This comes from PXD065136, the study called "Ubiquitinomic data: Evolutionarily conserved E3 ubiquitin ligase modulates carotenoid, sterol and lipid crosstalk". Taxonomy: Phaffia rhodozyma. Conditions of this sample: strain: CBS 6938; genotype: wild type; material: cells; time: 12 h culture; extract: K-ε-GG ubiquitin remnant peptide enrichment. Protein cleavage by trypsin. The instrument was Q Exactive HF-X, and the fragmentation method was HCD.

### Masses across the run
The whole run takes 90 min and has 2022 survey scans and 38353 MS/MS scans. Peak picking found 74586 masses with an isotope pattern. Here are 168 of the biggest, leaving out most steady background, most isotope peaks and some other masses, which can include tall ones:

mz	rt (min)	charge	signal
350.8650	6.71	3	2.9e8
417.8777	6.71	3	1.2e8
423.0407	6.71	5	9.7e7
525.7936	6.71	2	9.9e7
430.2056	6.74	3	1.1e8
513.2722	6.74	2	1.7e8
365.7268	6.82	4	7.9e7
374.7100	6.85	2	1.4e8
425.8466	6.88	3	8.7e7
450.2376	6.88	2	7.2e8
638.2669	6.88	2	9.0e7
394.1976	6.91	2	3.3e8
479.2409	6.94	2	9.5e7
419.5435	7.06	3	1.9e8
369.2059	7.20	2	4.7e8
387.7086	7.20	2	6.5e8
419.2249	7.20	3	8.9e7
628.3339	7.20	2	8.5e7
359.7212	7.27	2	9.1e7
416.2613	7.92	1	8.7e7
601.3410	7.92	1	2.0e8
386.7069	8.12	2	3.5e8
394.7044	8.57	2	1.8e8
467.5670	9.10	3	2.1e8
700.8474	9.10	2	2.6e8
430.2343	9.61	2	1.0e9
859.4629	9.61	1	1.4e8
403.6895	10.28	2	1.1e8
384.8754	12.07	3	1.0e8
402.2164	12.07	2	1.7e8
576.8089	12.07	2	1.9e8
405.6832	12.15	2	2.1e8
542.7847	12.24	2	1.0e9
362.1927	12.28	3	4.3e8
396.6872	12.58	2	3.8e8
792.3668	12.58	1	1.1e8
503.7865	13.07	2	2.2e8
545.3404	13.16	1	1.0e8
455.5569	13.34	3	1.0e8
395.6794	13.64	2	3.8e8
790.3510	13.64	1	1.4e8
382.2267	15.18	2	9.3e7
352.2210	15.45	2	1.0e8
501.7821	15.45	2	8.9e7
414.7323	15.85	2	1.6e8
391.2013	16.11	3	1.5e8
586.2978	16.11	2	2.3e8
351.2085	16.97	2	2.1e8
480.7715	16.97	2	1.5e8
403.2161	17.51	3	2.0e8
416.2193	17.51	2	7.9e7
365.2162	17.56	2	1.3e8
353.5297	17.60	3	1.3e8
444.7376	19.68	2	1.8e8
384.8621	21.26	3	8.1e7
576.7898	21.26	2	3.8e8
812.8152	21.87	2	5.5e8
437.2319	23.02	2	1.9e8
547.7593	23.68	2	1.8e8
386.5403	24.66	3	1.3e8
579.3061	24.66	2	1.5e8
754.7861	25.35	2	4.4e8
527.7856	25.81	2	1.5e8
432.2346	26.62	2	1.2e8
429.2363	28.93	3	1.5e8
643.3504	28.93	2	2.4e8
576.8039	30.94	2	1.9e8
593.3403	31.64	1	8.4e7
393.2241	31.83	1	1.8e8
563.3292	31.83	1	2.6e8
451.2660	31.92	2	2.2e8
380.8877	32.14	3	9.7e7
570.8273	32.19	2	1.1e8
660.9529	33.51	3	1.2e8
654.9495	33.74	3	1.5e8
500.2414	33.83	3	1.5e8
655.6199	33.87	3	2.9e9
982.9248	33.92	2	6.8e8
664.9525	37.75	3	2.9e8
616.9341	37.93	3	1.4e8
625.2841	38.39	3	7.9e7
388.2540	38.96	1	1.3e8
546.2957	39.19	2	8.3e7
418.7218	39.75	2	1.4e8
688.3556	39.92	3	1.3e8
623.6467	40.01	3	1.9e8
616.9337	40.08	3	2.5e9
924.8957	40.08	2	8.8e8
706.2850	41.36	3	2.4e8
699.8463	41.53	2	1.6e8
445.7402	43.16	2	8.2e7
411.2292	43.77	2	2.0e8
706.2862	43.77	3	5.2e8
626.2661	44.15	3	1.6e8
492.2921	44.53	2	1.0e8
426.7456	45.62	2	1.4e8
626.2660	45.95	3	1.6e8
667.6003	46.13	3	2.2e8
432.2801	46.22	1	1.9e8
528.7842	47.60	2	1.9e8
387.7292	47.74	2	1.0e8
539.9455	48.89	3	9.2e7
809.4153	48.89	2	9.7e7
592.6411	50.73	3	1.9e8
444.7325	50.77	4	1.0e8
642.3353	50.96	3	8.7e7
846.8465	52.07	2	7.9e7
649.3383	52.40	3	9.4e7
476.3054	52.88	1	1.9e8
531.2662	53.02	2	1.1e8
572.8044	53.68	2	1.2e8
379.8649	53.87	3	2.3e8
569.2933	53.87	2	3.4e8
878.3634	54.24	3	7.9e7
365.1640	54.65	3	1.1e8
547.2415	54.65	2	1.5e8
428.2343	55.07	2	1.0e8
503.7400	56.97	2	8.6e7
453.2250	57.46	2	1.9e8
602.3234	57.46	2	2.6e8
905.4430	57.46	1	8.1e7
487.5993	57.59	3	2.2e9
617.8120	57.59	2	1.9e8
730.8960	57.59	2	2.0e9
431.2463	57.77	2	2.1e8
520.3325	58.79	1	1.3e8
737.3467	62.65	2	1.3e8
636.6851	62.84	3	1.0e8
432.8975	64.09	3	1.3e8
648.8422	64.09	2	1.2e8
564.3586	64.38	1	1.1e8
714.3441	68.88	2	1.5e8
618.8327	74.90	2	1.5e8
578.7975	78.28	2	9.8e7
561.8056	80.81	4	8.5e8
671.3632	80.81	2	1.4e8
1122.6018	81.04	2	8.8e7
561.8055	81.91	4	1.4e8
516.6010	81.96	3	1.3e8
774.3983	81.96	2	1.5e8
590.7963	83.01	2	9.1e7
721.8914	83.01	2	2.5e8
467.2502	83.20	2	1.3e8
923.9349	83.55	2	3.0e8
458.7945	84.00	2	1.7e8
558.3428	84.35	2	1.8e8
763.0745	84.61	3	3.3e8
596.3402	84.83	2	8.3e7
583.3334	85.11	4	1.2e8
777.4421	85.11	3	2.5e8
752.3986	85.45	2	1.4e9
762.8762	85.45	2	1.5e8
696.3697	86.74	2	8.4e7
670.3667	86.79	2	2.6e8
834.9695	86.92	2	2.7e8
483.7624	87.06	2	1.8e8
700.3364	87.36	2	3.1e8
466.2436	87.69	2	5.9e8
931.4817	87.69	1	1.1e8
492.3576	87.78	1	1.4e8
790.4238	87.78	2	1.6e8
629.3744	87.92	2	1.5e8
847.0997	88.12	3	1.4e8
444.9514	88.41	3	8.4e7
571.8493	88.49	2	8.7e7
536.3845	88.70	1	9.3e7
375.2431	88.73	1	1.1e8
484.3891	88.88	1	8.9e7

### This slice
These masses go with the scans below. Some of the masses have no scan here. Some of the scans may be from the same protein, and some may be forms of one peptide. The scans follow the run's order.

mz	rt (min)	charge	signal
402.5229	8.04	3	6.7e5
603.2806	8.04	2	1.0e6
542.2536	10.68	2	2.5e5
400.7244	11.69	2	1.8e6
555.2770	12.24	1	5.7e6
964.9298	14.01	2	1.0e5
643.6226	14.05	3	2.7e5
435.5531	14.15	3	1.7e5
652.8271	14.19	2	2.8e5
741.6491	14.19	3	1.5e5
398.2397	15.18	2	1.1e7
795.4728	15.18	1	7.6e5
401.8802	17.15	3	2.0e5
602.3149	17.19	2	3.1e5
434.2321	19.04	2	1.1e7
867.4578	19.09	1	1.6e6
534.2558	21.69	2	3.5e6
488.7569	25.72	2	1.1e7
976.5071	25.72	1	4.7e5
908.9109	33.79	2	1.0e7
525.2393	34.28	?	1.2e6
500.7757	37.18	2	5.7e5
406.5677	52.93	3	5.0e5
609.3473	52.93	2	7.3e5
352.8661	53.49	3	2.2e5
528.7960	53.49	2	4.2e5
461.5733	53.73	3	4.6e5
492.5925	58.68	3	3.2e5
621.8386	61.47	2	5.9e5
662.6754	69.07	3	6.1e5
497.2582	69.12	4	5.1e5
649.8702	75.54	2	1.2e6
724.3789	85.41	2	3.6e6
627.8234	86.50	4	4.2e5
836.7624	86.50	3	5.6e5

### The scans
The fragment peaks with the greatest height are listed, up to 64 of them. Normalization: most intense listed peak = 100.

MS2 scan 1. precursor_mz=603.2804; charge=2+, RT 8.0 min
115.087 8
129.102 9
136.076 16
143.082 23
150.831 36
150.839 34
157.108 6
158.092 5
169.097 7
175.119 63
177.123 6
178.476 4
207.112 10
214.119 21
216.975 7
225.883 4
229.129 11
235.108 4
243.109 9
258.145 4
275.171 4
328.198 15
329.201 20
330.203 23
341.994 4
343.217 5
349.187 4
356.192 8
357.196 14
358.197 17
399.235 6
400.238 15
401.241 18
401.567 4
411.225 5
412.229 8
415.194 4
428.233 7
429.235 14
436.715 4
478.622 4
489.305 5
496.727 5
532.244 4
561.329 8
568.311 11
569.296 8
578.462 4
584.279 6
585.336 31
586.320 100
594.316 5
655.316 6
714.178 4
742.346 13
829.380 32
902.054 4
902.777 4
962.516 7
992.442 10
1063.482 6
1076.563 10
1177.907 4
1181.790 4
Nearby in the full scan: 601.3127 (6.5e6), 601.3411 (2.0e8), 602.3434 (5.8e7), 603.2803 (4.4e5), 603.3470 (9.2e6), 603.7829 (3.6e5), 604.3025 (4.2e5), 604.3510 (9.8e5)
Peaks accounted for: 275.171 y2, 412.229 y3, 584.279 y5, 655.316 y6, 742.346 y7, 829.380 y8, 415.194 y8^2, 992.442 y9, 496.727 y9^2, 1063.482 y10, 532.244 y10^2, 143.082 b2, 214.119 b3, 129.102 y1-H2O, 258.145 y2-NH3, 115.087 a2, 136.076 imm(Y)
Peptide call: AAAYSSAGDHQK
Match confidence: confident, 99%

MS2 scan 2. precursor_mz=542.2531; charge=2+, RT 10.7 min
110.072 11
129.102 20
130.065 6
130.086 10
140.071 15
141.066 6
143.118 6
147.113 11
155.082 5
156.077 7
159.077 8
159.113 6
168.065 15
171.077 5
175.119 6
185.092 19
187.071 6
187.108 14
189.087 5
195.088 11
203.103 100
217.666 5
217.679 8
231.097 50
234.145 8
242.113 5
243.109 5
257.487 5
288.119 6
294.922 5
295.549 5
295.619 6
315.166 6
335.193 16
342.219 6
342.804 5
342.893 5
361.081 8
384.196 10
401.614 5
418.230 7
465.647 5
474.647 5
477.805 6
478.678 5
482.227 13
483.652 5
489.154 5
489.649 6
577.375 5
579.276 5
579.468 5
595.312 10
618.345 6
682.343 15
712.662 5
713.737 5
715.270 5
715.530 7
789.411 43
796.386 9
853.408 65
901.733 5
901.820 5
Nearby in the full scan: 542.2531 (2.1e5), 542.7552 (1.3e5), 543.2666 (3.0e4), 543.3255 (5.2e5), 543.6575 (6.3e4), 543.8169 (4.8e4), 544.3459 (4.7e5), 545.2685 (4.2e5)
Peaks accounted for: 147.113 y1, 234.145 y2, 335.193 y3, 482.227 y4, 595.312 y5, 682.343 y6, 796.386 y7, 853.408 y8, 231.097 b2, 288.119 b3, 129.102 y1-H2O, 130.086 y1-NH3, 418.230 y4-CH4SO, 618.345 y6-CH4SO, 789.411 y8-CH4SO, 203.103 a2, 159.077 internal EG-CO, 171.077 internal TS-H2O, 187.071 internal EG, 189.087 internal TS, 315.166 internal NSL
Peptide call: TEGNSLM(+15.99)TSK
Match confidence: confident, 99%

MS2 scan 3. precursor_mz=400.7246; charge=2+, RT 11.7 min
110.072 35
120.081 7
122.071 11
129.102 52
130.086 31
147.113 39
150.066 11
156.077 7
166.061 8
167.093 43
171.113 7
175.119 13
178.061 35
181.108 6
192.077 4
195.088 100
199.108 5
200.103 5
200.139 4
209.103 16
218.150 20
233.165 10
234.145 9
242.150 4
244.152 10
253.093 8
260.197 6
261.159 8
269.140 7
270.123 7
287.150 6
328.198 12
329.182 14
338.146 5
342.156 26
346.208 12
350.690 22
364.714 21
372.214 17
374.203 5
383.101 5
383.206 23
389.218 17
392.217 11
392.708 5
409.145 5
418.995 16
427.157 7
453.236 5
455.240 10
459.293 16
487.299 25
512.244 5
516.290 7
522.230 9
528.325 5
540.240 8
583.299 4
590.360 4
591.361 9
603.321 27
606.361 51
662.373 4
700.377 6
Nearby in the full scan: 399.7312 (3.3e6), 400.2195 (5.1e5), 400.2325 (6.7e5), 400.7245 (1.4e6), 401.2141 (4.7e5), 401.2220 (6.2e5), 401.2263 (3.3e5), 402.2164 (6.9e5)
Peaks accounted for: 147.113 y1, 218.150 y2, 346.208 y3, 459.293 y4, 606.361 y5, 372.214 y6^2, 195.088 b2, 342.156 b3, 455.240 b4, 583.299 b5, 129.102 y1-H2O, 130.086 y1-NH3, 200.139 y2-H2O, 328.198 y3-H2O, 329.182 y3-NH3, 167.093 a2, 200.103 internal QA, 233.165 internal FI-CO, 242.150 internal IQ, 261.159 internal FI, 389.218 internal FIQ, 110.072 imm(H), 120.081 imm(F)
Peptide call: GHFIQAK
Match confidence: confident, 99%

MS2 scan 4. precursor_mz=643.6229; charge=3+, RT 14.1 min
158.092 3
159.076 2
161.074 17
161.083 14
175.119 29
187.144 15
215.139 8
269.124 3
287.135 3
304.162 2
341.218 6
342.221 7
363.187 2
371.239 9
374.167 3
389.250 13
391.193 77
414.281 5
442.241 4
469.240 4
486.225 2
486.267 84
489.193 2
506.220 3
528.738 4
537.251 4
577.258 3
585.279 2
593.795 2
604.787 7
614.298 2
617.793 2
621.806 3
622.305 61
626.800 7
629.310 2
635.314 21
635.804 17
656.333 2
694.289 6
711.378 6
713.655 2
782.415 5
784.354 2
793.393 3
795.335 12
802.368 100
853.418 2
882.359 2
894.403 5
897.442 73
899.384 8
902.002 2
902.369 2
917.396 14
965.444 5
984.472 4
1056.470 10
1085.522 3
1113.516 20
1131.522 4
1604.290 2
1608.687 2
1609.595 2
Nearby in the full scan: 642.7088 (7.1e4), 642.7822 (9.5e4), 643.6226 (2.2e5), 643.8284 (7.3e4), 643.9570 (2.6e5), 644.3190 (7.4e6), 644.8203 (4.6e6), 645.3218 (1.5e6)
Peaks accounted for: 363.187 y3, 694.289 y6, 795.335 y7, 894.403 y8, 965.444 y9, 159.076 b2, 287.135 b3, 374.167 b4, 269.124 b3-H2O
Peptide call: TGQSSC(+57.02)TK(+114.04)AVTSEDSEK
Match confidence: probable, 90%
Another precursor seems to contribute: TLRDPQADSER (2+, m/z 644.32): 175.119 y1, 215.139 b2, 304.162 y2, 371.239 b3, 391.193 y3, 486.267 b4, 506.220 y4, 577.258 y5, 711.378 b6, 782.415 b7, 802.368 y7, 897.442 b8, 917.396 y8, 984.472 b9, 1113.516 b10

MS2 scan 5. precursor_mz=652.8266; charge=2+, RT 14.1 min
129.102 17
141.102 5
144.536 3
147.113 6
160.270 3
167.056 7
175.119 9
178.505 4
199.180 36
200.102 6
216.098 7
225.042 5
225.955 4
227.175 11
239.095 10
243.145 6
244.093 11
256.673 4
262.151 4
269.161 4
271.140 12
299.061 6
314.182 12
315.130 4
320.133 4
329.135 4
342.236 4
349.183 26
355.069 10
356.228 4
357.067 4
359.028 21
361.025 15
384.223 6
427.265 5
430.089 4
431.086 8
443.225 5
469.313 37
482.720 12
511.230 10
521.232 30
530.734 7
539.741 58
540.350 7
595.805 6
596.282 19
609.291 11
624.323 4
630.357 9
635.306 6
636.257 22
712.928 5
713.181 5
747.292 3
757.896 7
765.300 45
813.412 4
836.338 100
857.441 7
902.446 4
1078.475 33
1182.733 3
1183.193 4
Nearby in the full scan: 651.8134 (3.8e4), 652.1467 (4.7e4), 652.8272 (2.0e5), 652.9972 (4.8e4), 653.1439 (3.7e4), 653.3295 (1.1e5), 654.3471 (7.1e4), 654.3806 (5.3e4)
Peaks accounted for: 175.119 y1, 262.151 y2, 349.183 y3, 521.232 y5, 636.257 y6, 765.300 y7, 836.338 y8, 1078.475 y9, 539.741 y9^2, 596.282 y10^2, 227.175 b2, 469.313 b3, 540.350 b4, 747.292 y7-H2O, 530.734 y9-H2O^2, 199.180 a2, 314.182 internal K(+114.04)A, 356.228 internal LK(+114.04), 427.265 internal LK(+114.04)A, 443.225 internal K(+114.04)AE
Peptide call: LLK(+114.04)AEDGDSSR
Match confidence: confident, 99%

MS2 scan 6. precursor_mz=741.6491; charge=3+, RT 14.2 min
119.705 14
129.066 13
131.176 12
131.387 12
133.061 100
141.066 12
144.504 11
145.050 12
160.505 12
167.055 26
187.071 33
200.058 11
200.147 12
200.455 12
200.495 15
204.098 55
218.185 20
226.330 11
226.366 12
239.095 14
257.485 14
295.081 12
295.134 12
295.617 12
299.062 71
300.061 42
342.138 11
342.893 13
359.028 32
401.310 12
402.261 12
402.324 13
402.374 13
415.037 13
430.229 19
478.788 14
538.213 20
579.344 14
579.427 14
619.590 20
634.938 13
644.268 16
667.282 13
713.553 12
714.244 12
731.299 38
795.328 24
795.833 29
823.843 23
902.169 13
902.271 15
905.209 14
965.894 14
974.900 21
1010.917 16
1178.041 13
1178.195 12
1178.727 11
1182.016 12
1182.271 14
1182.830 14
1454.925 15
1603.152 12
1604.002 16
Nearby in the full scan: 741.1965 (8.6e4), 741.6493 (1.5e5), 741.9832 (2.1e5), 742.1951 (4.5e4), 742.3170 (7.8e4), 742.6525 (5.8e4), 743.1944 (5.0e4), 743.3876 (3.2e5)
Peaks accounted for: 133.061 y1, 204.098 y2, 538.213 b10^2, 731.299 b14^2, 795.328 b15^2, 823.843 b16^2, 974.900 b20^2, 187.071 y2-NH3, 1010.917 y21-NH3^2, 965.894 b20-H2O^2, 795.833 b15^2 13C
Peptide call: GQDAHAQDHDVTGEQGSGTGAAN
Match confidence: probable, 90%

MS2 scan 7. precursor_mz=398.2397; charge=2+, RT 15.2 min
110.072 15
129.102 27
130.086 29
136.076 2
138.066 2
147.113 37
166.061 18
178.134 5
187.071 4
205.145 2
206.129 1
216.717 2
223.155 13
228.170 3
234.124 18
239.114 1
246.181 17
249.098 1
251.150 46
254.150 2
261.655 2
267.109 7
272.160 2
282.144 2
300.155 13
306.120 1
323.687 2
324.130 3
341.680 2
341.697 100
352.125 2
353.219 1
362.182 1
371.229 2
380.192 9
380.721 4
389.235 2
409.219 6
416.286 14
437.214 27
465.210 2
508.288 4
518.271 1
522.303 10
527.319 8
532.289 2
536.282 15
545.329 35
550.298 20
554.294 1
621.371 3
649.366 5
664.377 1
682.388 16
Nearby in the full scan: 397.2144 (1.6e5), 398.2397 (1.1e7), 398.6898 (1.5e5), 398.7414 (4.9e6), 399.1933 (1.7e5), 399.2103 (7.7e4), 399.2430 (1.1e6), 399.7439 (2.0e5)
Peaks accounted for: 147.113 y1, 246.181 y2, 416.286 y4, 545.329 y5, 682.388 y6, 341.697 y6^2, 251.150 b2, 380.192 b3, 437.214 b4, 550.298 b5, 649.366 b6, 129.102 y1-H2O, 130.086 y1-NH3, 228.170 y2-H2O, 527.319 y5-H2O, 664.377 y6-H2O, 362.182 b3-H2O, 532.289 b5-H2O, 223.155 a2, 409.219 a4, 522.303 a5, 621.371 a6, 389.235 p-H2O^2, 187.071 internal EG, 239.114 internal HE-CO, 249.098 internal HE-H2O, 267.109 internal HE, 282.144 internal EGI-H2O, 300.155 internal EGI, 306.120 internal HEG-H2O, 324.130 internal HEG, 110.072 imm(H)
Peptide call: LHEGIVK
Match confidence: confident, 99%

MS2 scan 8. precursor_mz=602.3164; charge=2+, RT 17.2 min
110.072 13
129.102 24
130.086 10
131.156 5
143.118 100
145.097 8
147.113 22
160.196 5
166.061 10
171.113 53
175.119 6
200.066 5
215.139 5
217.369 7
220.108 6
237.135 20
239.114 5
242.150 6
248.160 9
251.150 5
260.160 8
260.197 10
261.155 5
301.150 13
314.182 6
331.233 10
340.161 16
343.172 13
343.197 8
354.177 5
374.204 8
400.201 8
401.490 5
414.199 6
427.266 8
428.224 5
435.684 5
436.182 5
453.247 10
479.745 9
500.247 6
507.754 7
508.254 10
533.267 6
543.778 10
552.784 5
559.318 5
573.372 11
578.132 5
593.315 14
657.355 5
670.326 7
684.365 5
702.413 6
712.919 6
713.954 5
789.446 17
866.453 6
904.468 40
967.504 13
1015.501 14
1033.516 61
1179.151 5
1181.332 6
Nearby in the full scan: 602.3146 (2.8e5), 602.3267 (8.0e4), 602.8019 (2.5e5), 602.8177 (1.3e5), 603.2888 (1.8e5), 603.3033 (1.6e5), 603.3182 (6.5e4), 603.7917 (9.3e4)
Peaks accounted for: 147.113 y1, 260.197 y2, 331.233 y3, 573.372 y4, 702.413 y5, 789.446 y6, 904.468 y7, 1033.516 y8, 171.113 b2, 129.102 y1-H2O, 130.086 y1-NH3, 343.197 y5-NH3^2, 1015.501 y8-H2O, 508.254 y8-H2O^2, 143.118 a2, 314.182 internal K(+114.04)A, 427.266 internal K(+114.04)AL
Peptide call: AVEDSEK(+114.04)ALK
Match confidence: confident, 99%

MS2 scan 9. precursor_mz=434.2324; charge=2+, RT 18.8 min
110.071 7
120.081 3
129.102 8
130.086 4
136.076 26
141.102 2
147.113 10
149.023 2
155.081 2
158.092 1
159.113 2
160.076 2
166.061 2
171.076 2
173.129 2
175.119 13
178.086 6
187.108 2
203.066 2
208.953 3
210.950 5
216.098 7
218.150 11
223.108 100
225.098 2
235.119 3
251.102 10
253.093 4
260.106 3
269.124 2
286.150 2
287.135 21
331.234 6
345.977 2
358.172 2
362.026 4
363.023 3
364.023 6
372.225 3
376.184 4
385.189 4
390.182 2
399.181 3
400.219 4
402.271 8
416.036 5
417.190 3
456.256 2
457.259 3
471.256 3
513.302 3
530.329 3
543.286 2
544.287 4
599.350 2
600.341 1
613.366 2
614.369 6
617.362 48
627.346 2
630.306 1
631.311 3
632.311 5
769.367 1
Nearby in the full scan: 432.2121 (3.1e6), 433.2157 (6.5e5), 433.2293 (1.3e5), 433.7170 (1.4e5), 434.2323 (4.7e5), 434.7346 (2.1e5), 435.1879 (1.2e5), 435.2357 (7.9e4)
Peaks accounted for: 147.113 y1, 218.150 y2, 331.234 y3, 402.271 y4, 530.329 y5, 617.362 y6, 251.102 b2, 129.102 y1-H2O, 130.086 y1-NH3, 513.302 y5-NH3, 599.350 y6-H2O, 600.341 y6-NH3, 223.108 a2, 216.098 internal SQ, 269.124 internal SQA-H2O, 287.135 internal SQA, 400.219 internal SQAI, 136.076 imm(Y)
Peptide call: SYSQAIAK
Match confidence: confident, 99%

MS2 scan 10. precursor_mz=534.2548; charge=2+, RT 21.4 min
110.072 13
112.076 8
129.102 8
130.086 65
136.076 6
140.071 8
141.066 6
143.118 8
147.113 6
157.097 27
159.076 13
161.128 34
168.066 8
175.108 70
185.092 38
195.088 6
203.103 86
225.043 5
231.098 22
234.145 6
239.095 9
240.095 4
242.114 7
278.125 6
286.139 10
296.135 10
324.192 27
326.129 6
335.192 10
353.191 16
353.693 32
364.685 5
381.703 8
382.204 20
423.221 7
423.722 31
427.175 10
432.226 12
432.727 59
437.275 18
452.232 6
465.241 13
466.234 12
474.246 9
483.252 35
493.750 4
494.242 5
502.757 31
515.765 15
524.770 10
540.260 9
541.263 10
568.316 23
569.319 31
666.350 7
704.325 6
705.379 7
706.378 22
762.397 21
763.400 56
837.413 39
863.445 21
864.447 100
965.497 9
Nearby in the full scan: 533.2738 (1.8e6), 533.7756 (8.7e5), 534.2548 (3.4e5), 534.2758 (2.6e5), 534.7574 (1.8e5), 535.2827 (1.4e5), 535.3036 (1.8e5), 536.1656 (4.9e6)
Compared with scan 2, this peptide measures about 16.00 Da lighter. Recurring here: that scan's b2, y1, y2 and y3. Shifted by that mass: that scan's y4 to 466.234, y6 to 666.350, y8 to 837.413.
Peaks accounted for: 147.113 y1, 234.145 y2, 335.192 y3, 466.234 y4, 666.350 y6, 837.413 y8, 231.098 b2, 129.102 y1-H2O, 130.086 y1-NH3, 203.103 a2
Peptide call: TEGNSLMTSK
Match confidence: confident, 99%

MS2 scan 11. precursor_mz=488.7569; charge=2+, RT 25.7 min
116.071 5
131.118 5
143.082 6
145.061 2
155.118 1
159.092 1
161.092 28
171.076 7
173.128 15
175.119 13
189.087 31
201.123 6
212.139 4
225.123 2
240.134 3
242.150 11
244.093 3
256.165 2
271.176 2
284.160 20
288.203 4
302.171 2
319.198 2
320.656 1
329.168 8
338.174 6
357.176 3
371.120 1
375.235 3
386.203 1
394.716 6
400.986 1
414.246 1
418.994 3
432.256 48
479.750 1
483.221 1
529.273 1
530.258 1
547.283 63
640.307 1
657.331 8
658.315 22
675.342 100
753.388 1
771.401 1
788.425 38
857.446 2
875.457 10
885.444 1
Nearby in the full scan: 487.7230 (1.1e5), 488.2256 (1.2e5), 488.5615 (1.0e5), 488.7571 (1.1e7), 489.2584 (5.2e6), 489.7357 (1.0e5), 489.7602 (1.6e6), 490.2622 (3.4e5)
Peaks accounted for: 175.119 y1, 288.203 y2, 375.235 y3, 432.256 y4, 547.283 y5, 675.342 y6, 338.174 y6^2, 788.425 y7, 394.716 y7^2, 875.457 y8, 189.087 b2, 302.171 b3, 271.176 y2-NH3, 414.246 y4-H2O, 529.273 y5-H2O, 530.258 y5-NH3, 657.331 y6-H2O, 658.315 y6-NH3, 329.168 y6-H2O^2, 771.401 y7-NH3, 386.203 y7-NH3^2, 857.446 y8-H2O, 171.076 b2-H2O, 284.160 b3-H2O, 161.092 a2, 479.750 p-H2O^2, 145.061 internal GS, 173.128 internal SI-CO, 201.123 internal SI, 242.150 internal IQ, 244.093 internal QD, 357.176 internal IQD
Peptide call: TSIQDGSIR
Match confidence: confident, 99%

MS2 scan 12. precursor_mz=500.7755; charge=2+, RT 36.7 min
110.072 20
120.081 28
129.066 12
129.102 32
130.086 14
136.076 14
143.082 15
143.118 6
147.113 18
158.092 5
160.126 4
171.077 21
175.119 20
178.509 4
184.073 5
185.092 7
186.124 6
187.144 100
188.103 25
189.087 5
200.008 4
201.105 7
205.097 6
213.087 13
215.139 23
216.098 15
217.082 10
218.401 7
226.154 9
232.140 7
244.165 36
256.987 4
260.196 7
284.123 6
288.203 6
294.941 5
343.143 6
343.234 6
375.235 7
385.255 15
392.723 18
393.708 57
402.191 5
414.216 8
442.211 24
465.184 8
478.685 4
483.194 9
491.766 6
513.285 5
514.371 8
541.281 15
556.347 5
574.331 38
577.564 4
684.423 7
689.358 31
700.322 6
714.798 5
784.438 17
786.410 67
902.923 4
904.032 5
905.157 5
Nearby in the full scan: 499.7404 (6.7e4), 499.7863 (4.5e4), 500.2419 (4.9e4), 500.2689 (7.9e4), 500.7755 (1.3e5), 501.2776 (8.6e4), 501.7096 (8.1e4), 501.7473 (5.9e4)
Peaks accounted for: 175.119 y1, 288.203 y2, 375.235 y3, 574.331 y5, 689.358 y6, 786.410 y7, 393.708 y7^2, 215.139 b2, 158.092 y1-NH3, 187.144 a2, 491.766 p-H2O^2, 284.123 internal PDA
Peptide call: TIPDAQSIR
Match confidence: confident, 99%

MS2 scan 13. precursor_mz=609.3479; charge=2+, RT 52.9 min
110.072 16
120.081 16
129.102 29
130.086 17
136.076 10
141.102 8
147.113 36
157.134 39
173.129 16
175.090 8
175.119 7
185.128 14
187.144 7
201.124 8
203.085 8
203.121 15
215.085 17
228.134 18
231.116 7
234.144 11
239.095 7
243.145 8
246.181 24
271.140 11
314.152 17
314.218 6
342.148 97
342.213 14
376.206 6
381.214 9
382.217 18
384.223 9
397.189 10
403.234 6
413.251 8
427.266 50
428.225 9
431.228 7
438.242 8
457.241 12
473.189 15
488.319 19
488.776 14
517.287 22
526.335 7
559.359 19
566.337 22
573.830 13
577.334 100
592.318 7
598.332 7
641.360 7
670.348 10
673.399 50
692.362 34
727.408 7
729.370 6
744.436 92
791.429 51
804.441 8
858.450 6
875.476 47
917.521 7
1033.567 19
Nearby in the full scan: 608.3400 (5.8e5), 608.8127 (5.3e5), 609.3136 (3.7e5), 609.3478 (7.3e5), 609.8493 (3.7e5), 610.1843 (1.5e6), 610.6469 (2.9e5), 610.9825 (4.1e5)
Peaks accounted for: 147.113 y1, 246.181 y2, 577.334 y5, 692.362 y6, 791.429 y7, 1033.567 y8, 517.287 y8^2, 573.830 y9^2, 185.128 b2, 427.266 b3, 526.335 b4, 641.360 b5, 129.102 y1-H2O, 130.086 y1-NH3, 157.134 a2, 431.228 internal PSFV, 457.241 internal K(+114.04)VD, 120.081 imm(F)
Peptide call: ALK(+114.04)VDPSFVK
Match confidence: confident, 99%

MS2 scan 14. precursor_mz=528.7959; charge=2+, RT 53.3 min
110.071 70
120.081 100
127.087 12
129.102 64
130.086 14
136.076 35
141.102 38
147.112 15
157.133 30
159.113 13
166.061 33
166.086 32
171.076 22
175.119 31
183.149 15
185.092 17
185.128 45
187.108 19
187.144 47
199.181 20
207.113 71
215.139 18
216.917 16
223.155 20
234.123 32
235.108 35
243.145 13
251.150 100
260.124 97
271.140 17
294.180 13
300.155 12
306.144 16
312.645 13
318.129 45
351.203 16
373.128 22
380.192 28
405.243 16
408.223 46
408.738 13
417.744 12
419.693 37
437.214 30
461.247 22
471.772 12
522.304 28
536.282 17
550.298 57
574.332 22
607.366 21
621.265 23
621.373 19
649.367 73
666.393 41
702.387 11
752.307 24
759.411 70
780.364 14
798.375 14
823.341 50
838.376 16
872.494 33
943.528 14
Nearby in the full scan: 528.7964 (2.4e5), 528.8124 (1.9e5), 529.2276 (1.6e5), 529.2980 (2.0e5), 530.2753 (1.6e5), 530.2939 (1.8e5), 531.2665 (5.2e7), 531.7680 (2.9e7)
Relative to scan 7, the neutral mass is about 261.11 Da heavier. Shared peaks include scan 7's b2, b3, b4, b5 and b6. Shifted by that mass: scan 7's y1 to 408.223 (y2 here).
Peaks accounted for: 166.086 y1, 408.223 y2, 251.150 b2, 380.192 b3, 437.214 b4, 550.298 b5, 649.367 b6, 223.155 a2, 522.304 a5, 621.373 a6, 300.155 internal EGI, 110.071 imm(H), 120.081 imm(F)
Peptide call: LHEGIVK(+114.04)F
Match confidence: confident, 99%

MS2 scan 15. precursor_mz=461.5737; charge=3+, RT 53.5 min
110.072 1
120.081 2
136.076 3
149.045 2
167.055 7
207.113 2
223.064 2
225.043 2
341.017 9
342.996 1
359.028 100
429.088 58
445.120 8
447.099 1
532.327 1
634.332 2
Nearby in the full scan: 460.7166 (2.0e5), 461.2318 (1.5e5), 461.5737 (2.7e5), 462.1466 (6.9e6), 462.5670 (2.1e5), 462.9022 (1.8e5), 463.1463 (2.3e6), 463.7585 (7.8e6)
Peaks accounted for: 120.081 imm(F), 136.076 imm(Y)
Peptide call: VDPSFVK(+114.04)AYSR
Match confidence: possible, 60%

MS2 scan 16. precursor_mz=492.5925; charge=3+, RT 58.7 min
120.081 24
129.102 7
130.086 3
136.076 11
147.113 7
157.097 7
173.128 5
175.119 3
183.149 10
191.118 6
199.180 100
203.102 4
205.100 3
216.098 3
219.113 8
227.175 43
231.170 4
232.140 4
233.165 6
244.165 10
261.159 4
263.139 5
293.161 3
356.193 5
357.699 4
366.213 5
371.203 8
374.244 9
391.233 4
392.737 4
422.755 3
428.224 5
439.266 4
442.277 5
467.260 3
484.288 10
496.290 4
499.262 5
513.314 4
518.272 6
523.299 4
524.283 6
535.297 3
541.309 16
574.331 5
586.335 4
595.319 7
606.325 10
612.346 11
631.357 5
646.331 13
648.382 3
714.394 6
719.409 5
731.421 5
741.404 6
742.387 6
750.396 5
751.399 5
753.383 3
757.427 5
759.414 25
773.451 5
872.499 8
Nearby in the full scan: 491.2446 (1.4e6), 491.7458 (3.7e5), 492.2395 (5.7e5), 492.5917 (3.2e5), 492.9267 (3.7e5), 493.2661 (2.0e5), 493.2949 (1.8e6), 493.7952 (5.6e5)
Peaks accounted for: 147.113 y1, 244.165 y2, 391.233 y3, 606.325 y5, 719.409 y6, 129.102 y1-H2O, 130.086 y1-NH3, 120.081 imm(F), 136.076 imm(Y)
Peptide call: LGHAQYSLSQFPK
Match confidence: probable, 90%

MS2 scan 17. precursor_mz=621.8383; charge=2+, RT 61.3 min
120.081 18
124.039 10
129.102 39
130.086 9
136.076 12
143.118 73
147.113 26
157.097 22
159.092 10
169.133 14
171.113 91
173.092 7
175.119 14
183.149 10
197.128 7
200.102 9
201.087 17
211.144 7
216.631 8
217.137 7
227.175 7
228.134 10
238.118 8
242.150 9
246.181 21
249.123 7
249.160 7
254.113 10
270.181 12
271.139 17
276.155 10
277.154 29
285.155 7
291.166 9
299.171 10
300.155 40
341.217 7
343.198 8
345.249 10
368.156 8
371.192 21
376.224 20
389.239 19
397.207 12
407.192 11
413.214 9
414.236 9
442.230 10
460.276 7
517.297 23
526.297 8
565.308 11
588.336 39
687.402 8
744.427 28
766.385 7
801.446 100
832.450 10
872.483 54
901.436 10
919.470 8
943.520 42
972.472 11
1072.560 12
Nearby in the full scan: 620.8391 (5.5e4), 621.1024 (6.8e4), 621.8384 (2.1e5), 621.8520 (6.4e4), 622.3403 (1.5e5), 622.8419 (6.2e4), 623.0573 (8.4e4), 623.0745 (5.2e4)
Peaks accounted for: 147.113 y1, 276.155 y2, 389.239 y3, 460.276 y4, 517.297 y5, 588.336 y6, 687.402 y7, 744.427 y8, 801.446 y9, 872.483 y10, 943.520 y11, 1072.560 y12, 171.113 b2, 300.155 b3, 371.192 b4, 442.230 b5, 129.102 y1-H2O, 130.086 y1-NH3, 143.118 a2, 343.198 a4, 414.236 a5, 157.097 internal GV, 173.092 internal EA-CO, 200.102 internal AAG, 201.087 internal EA, 228.134 internal GVA, 242.150 internal GAL, 285.155 internal AGGV, 299.171 internal VAGA
Peptide call: GLEAAGGVAGALEK
Match confidence: confident, 99%

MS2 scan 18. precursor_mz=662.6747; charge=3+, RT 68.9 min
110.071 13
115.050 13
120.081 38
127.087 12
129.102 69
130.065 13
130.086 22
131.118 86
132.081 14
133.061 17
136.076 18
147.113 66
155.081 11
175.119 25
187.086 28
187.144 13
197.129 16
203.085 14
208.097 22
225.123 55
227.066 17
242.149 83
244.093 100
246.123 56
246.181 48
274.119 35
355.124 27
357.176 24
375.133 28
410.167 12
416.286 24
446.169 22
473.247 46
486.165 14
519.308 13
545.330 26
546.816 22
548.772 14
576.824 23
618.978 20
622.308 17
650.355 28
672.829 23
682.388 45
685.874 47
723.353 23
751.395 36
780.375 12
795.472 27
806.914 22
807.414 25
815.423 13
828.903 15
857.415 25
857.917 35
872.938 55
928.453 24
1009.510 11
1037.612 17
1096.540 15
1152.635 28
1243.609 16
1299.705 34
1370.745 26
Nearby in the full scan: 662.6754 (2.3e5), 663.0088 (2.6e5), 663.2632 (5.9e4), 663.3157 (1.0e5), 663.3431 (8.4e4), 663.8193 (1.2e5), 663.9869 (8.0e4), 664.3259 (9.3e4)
Relative to scan 7, this peptide measures about 1190.54 Da heavier. Recurring here: that scan's y1, y2, y4, y5 and y6.
Peaks accounted for: 147.113 y1, 246.181 y2, 416.286 y4, 545.330 y5, 682.388 y6, 795.472 y7, 1037.612 y8, 519.308 y8^2, 1152.635 y9, 576.824 y9^2, 1299.705 y10, 650.355 y10^2, 1370.745 y11, 685.874 y11^2, 751.395 y12^2, 815.423 y13^2, 872.938 y14^2, 242.149 b2, 357.176 b3, 129.102 y1-H2O, 130.086 y1-NH3, 806.914 y13-NH3^2, 928.453 y15-NH3^2, 225.123 b2-NH3, 203.085 internal MA, 244.093 internal QD, 375.133 internal DQM, 446.169 internal DQMA, 110.071 imm(H), 120.081 imm(F), 807.414 y13-NH3^2 13C
Peptide call: LQDQMAFDK(+114.04)LHEGIVK
Match confidence: confident, 99%

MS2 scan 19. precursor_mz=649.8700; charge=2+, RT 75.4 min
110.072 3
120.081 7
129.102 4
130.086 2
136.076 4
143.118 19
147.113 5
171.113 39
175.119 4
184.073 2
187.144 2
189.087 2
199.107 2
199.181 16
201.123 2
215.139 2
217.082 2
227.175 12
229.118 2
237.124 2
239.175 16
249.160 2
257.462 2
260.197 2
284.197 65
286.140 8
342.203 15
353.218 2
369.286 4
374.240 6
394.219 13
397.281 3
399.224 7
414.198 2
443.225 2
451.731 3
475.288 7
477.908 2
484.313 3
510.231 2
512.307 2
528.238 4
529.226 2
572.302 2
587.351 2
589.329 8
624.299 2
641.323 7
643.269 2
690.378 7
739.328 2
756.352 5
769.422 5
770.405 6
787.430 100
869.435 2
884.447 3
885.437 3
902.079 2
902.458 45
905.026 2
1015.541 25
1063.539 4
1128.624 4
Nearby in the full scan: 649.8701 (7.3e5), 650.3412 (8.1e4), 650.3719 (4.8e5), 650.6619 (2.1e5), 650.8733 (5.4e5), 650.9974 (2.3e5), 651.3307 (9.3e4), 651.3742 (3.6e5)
Peaks accounted for: 147.113 y1, 260.197 y2, 374.240 y3, 475.288 y4, 589.329 y5, 690.378 y6, 787.430 y7, 394.219 y7^2, 902.458 y8, 451.731 y8^2, 1015.541 y9, 1128.624 y10, 171.113 b2, 284.197 b3, 397.281 b4, 512.307 b5, 129.102 y1-H2O, 130.086 y1-NH3, 572.302 y5-NH3, 769.422 y7-H2O, 770.405 y7-NH3, 884.447 y8-H2O, 885.437 y8-NH3, 143.118 a2, 369.286 a4, 484.313 a5, 199.107 internal PT, 199.181 internal LL-CO, 201.123 internal LD-CO, 227.175 internal LL, 229.118 internal LD, 342.203 internal LLD, 414.198 internal PTNT, 443.225 internal NTNL, 528.238 internal PTNTN, 641.323 internal PTNTNL
Peptide call: GLLLDPTNTNLK
Match confidence: confident, 99%

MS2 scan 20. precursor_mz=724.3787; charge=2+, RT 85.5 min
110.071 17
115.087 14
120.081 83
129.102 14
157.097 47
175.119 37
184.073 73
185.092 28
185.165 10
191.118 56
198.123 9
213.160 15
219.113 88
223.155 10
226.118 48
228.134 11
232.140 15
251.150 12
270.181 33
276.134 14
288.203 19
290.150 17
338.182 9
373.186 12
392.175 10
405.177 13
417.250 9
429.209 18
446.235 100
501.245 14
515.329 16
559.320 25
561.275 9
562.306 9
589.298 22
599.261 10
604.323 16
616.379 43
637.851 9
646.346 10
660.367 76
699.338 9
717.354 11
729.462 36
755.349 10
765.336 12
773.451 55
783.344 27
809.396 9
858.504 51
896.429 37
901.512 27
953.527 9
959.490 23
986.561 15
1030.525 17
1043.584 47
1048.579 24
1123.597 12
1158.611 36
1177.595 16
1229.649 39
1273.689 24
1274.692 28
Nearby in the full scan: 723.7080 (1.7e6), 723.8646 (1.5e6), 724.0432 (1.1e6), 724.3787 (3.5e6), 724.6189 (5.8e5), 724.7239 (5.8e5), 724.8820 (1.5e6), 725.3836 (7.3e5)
Peaks accounted for: 175.119 y1, 288.203 y2, 515.329 y4, 616.379 y5, 729.462 y6, 858.504 y7, 986.561 y8, 1043.584 y9, 1158.611 y10, 1229.649 y11, 219.113 b2, 290.150 b3, 405.177 b4, 191.118 a2, 120.081 imm(F)
Peptide call: FAADGQELTNLLR
Match confidence: confident, 99%
Another precursor seems to contribute: SPTC(+57.02)SIHIPQFQLTIPSSR (3+, m/z 723.71): 185.092 b2, 446.235 y4, 559.320 y5, 660.367 y6, 773.451 y7, 783.344 b7, 896.429 b8, 901.512 y8, 1048.579 y9, 1273.689 y11

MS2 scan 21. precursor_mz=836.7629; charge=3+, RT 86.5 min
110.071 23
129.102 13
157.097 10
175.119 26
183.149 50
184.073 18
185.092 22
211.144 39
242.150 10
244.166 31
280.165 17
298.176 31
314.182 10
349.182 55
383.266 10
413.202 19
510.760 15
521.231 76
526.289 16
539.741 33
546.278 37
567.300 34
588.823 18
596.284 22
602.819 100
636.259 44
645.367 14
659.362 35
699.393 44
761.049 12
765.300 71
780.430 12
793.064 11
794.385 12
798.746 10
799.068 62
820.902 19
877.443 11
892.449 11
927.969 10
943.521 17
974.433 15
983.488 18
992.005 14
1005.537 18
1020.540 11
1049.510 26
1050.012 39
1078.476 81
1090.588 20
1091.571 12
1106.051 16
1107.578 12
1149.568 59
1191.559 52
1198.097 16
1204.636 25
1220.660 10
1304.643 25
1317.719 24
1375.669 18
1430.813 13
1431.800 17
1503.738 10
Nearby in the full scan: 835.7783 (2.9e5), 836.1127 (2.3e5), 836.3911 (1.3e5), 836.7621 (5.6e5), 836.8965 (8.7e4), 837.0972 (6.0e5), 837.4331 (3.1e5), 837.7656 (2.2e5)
Relative to scan 5, this peptide measures about 1203.63 Da heavier. Shared peaks include scan 5's y1, y3, y5, y6, y7, y9, y9^2 and y10^2.
Peaks accounted for: 175.119 y1, 349.182 y3, 521.231 y5, 636.259 y6, 765.300 y7, 1078.476 y9, 539.741 y9^2, 1191.559 y10, 596.284 y10^2, 1304.643 y11, 1375.669 y12, 1503.738 y13, 820.902 y14^2, 877.443 y15^2, 927.969 y16^2, 992.005 y17^2, 1049.510 y18^2, 1106.051 y19^2, 1149.568 y20^2, 1198.097 y21^2, 799.068 y21^3, 211.144 b2, 298.176 b3, 526.289 b5, 1005.537 b9, 567.300 b10^2, 1204.636 b11, 602.819 b11^2, 1317.719 b12, 659.362 b12^2, 983.488 y17-NH3^2, 280.165 b3-H2O, 183.149 a2, 157.097 internal PS-CO, 185.092 internal PS, 314.182 internal K(+114.04)A, 413.202 internal PSLD, 110.071 imm(H), 1050.012 y18^2 13C
Peptide call: LPSLDQTLHQALLK(+114.04)AEDGDSSR
Match confidence: confident, 99%

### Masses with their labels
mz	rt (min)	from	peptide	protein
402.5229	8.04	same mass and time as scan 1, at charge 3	AAAYSSAGDHQK	TPR repeat-containing protein (A0A0F7SEX5)
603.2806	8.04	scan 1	AAAYSSAGDHQK	TPR repeat-containing protein (A0A0F7SEX5)
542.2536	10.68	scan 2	TEGNSLM(+15.99)TSK	TPR repeat-containing protein (A0A0F7SEX5)
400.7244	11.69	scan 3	GHFIQAK	64 kDa mitochondrial nadh dehydrogenase (A0A0F7SHM6)
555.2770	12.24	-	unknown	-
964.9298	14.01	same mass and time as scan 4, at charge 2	TGQSSC(+57.02)TK(+114.04)AVTSEDSEK	Ferric reductase, NADH/NADPH oxidase and related proteins (A0A0F7SL82)
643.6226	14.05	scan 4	TGQSSC(+57.02)TK(+114.04)AVTSEDSEK	Ferric reductase, NADH/NADPH oxidase and related proteins (A0A0F7SL82)
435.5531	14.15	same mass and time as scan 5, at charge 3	LLK(+114.04)AEDGDSSR	Ferric reductase, NADH/NADPH oxidase and related proteins (A0A0F7SL82)
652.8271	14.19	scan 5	LLK(+114.04)AEDGDSSR	Ferric reductase, NADH/NADPH oxidase and related proteins (A0A0F7SL82)
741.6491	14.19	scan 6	GQDAHAQDHDVTGEQGSGTGAAN	Uncharacterized protein (A0A0F7SNG2)
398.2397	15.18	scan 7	LHEGIVK	Transaldolase (A0A0F7SQE1)
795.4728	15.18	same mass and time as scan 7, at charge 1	LHEGIVK	Transaldolase (A0A0F7SQE1)
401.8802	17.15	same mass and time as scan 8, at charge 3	AVEDSEK(+114.04)ALK	TPR repeat-containing protein (A0A0F7SEX5)
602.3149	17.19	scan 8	AVEDSEK(+114.04)ALK	TPR repeat-containing protein (A0A0F7SEX5)
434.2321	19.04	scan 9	SYSQAIAK	TPR repeat-containing protein (A0A0F7SEX5)
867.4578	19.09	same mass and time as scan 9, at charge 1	SYSQAIAK	TPR repeat-containing protein (A0A0F7SEX5)
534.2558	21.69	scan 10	TEGNSLMTSK	TPR repeat-containing protein (A0A0F7SEX5)
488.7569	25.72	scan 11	TSIQDGSIR	TPR repeat-containing protein (A0A0F7SEX5)
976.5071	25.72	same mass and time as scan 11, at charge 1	TSIQDGSIR	TPR repeat-containing protein (A0A0F7SEX5)
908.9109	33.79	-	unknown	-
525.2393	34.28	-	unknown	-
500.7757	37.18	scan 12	TIPDAQSIR	64 kDa mitochondrial nadh dehydrogenase (A0A0F7SHM6)
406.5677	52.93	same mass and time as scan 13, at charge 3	ALK(+114.04)VDPSFVK	TPR repeat-containing protein (A0A0F7SEX5)
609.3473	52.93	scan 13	ALK(+114.04)VDPSFVK	TPR repeat-containing protein (A0A0F7SEX5)
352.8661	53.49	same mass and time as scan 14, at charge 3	LHEGIVK(+114.04)F	Transaldolase (A0A0F7SQE1)
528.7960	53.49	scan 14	LHEGIVK(+114.04)F	Transaldolase (A0A0F7SQE1)
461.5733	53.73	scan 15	VDPSFVK(+114.04)AYSR (uncertain)	TPR repeat-containing protein (A0A0F7SEX5), if the peptide is right
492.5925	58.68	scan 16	LGHAQYSLSQFPK	TPR repeat-containing protein (A0A0F7SEX5)
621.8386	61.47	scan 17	GLEAAGGVAGALEK	Uncharacterized protein (A0A0F7SNG2)
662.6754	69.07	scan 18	LQDQMAFDK(+114.04)LHEGIVK	Transaldolase (A0A0F7SQE1)
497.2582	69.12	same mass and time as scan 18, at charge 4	LQDQMAFDK(+114.04)LHEGIVK	Transaldolase (A0A0F7SQE1)
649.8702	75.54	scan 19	GLLLDPTNTNLK	TPR repeat-containing protein (A0A0F7SEX5)
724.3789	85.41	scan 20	FAADGQELTNLLR	Transaldolase (A0A0F7SQE1)
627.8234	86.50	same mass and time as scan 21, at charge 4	LPSLDQTLHQALLK(+114.04)AEDGDSSR	Ferric reductase, NADH/NADPH oxidase and related proteins (A0A0F7SL82)
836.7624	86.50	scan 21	LPSLDQTLHQALLK(+114.04)AEDGDSSR	Ferric reductase, NADH/NADPH oxidase and related proteins (A0A0F7SL82)

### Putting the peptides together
- Scans 1, 2, 8, 9, 10, 11, 13, 16 and 19: 8 peptides of TPR repeat-containing protein (A0A0F7SEX5, Phaffia rhodozyma). These scans cover residues 18-26, 114-131, 150-178, 183-195 and 203-214 of its 346 residues. Scan 15 may belong here too.
- Scans 3 and 12: 2 peptides of 64 kDa mitochondrial nadh dehydrogenase (A0A0F7SHM6, Phaffia rhodozyma). These scans cover residues 209-215 and 267-275 of its 659 residues.
- Scans 4, 5 and 21: 3 peptides of Ferric reductase, NADH/NADPH oxidase and related proteins (A0A0F7SL82, Phaffia rhodozyma). These scans cover residues 75-96 and 405-421 of its 609 residues.
- Scans 6 and 17: 2 peptides of Uncharacterized protein (A0A0F7SNG2, Phaffia rhodozyma). These scans cover residues 17-30 and 46-68 of its 68 residues.
- Scans 7, 14, 18 and 20: 4 peptides of Transaldolase (A0A0F7SQE1, Phaffia rhodozyma). These scans cover residues 292-320 of its 324 residues.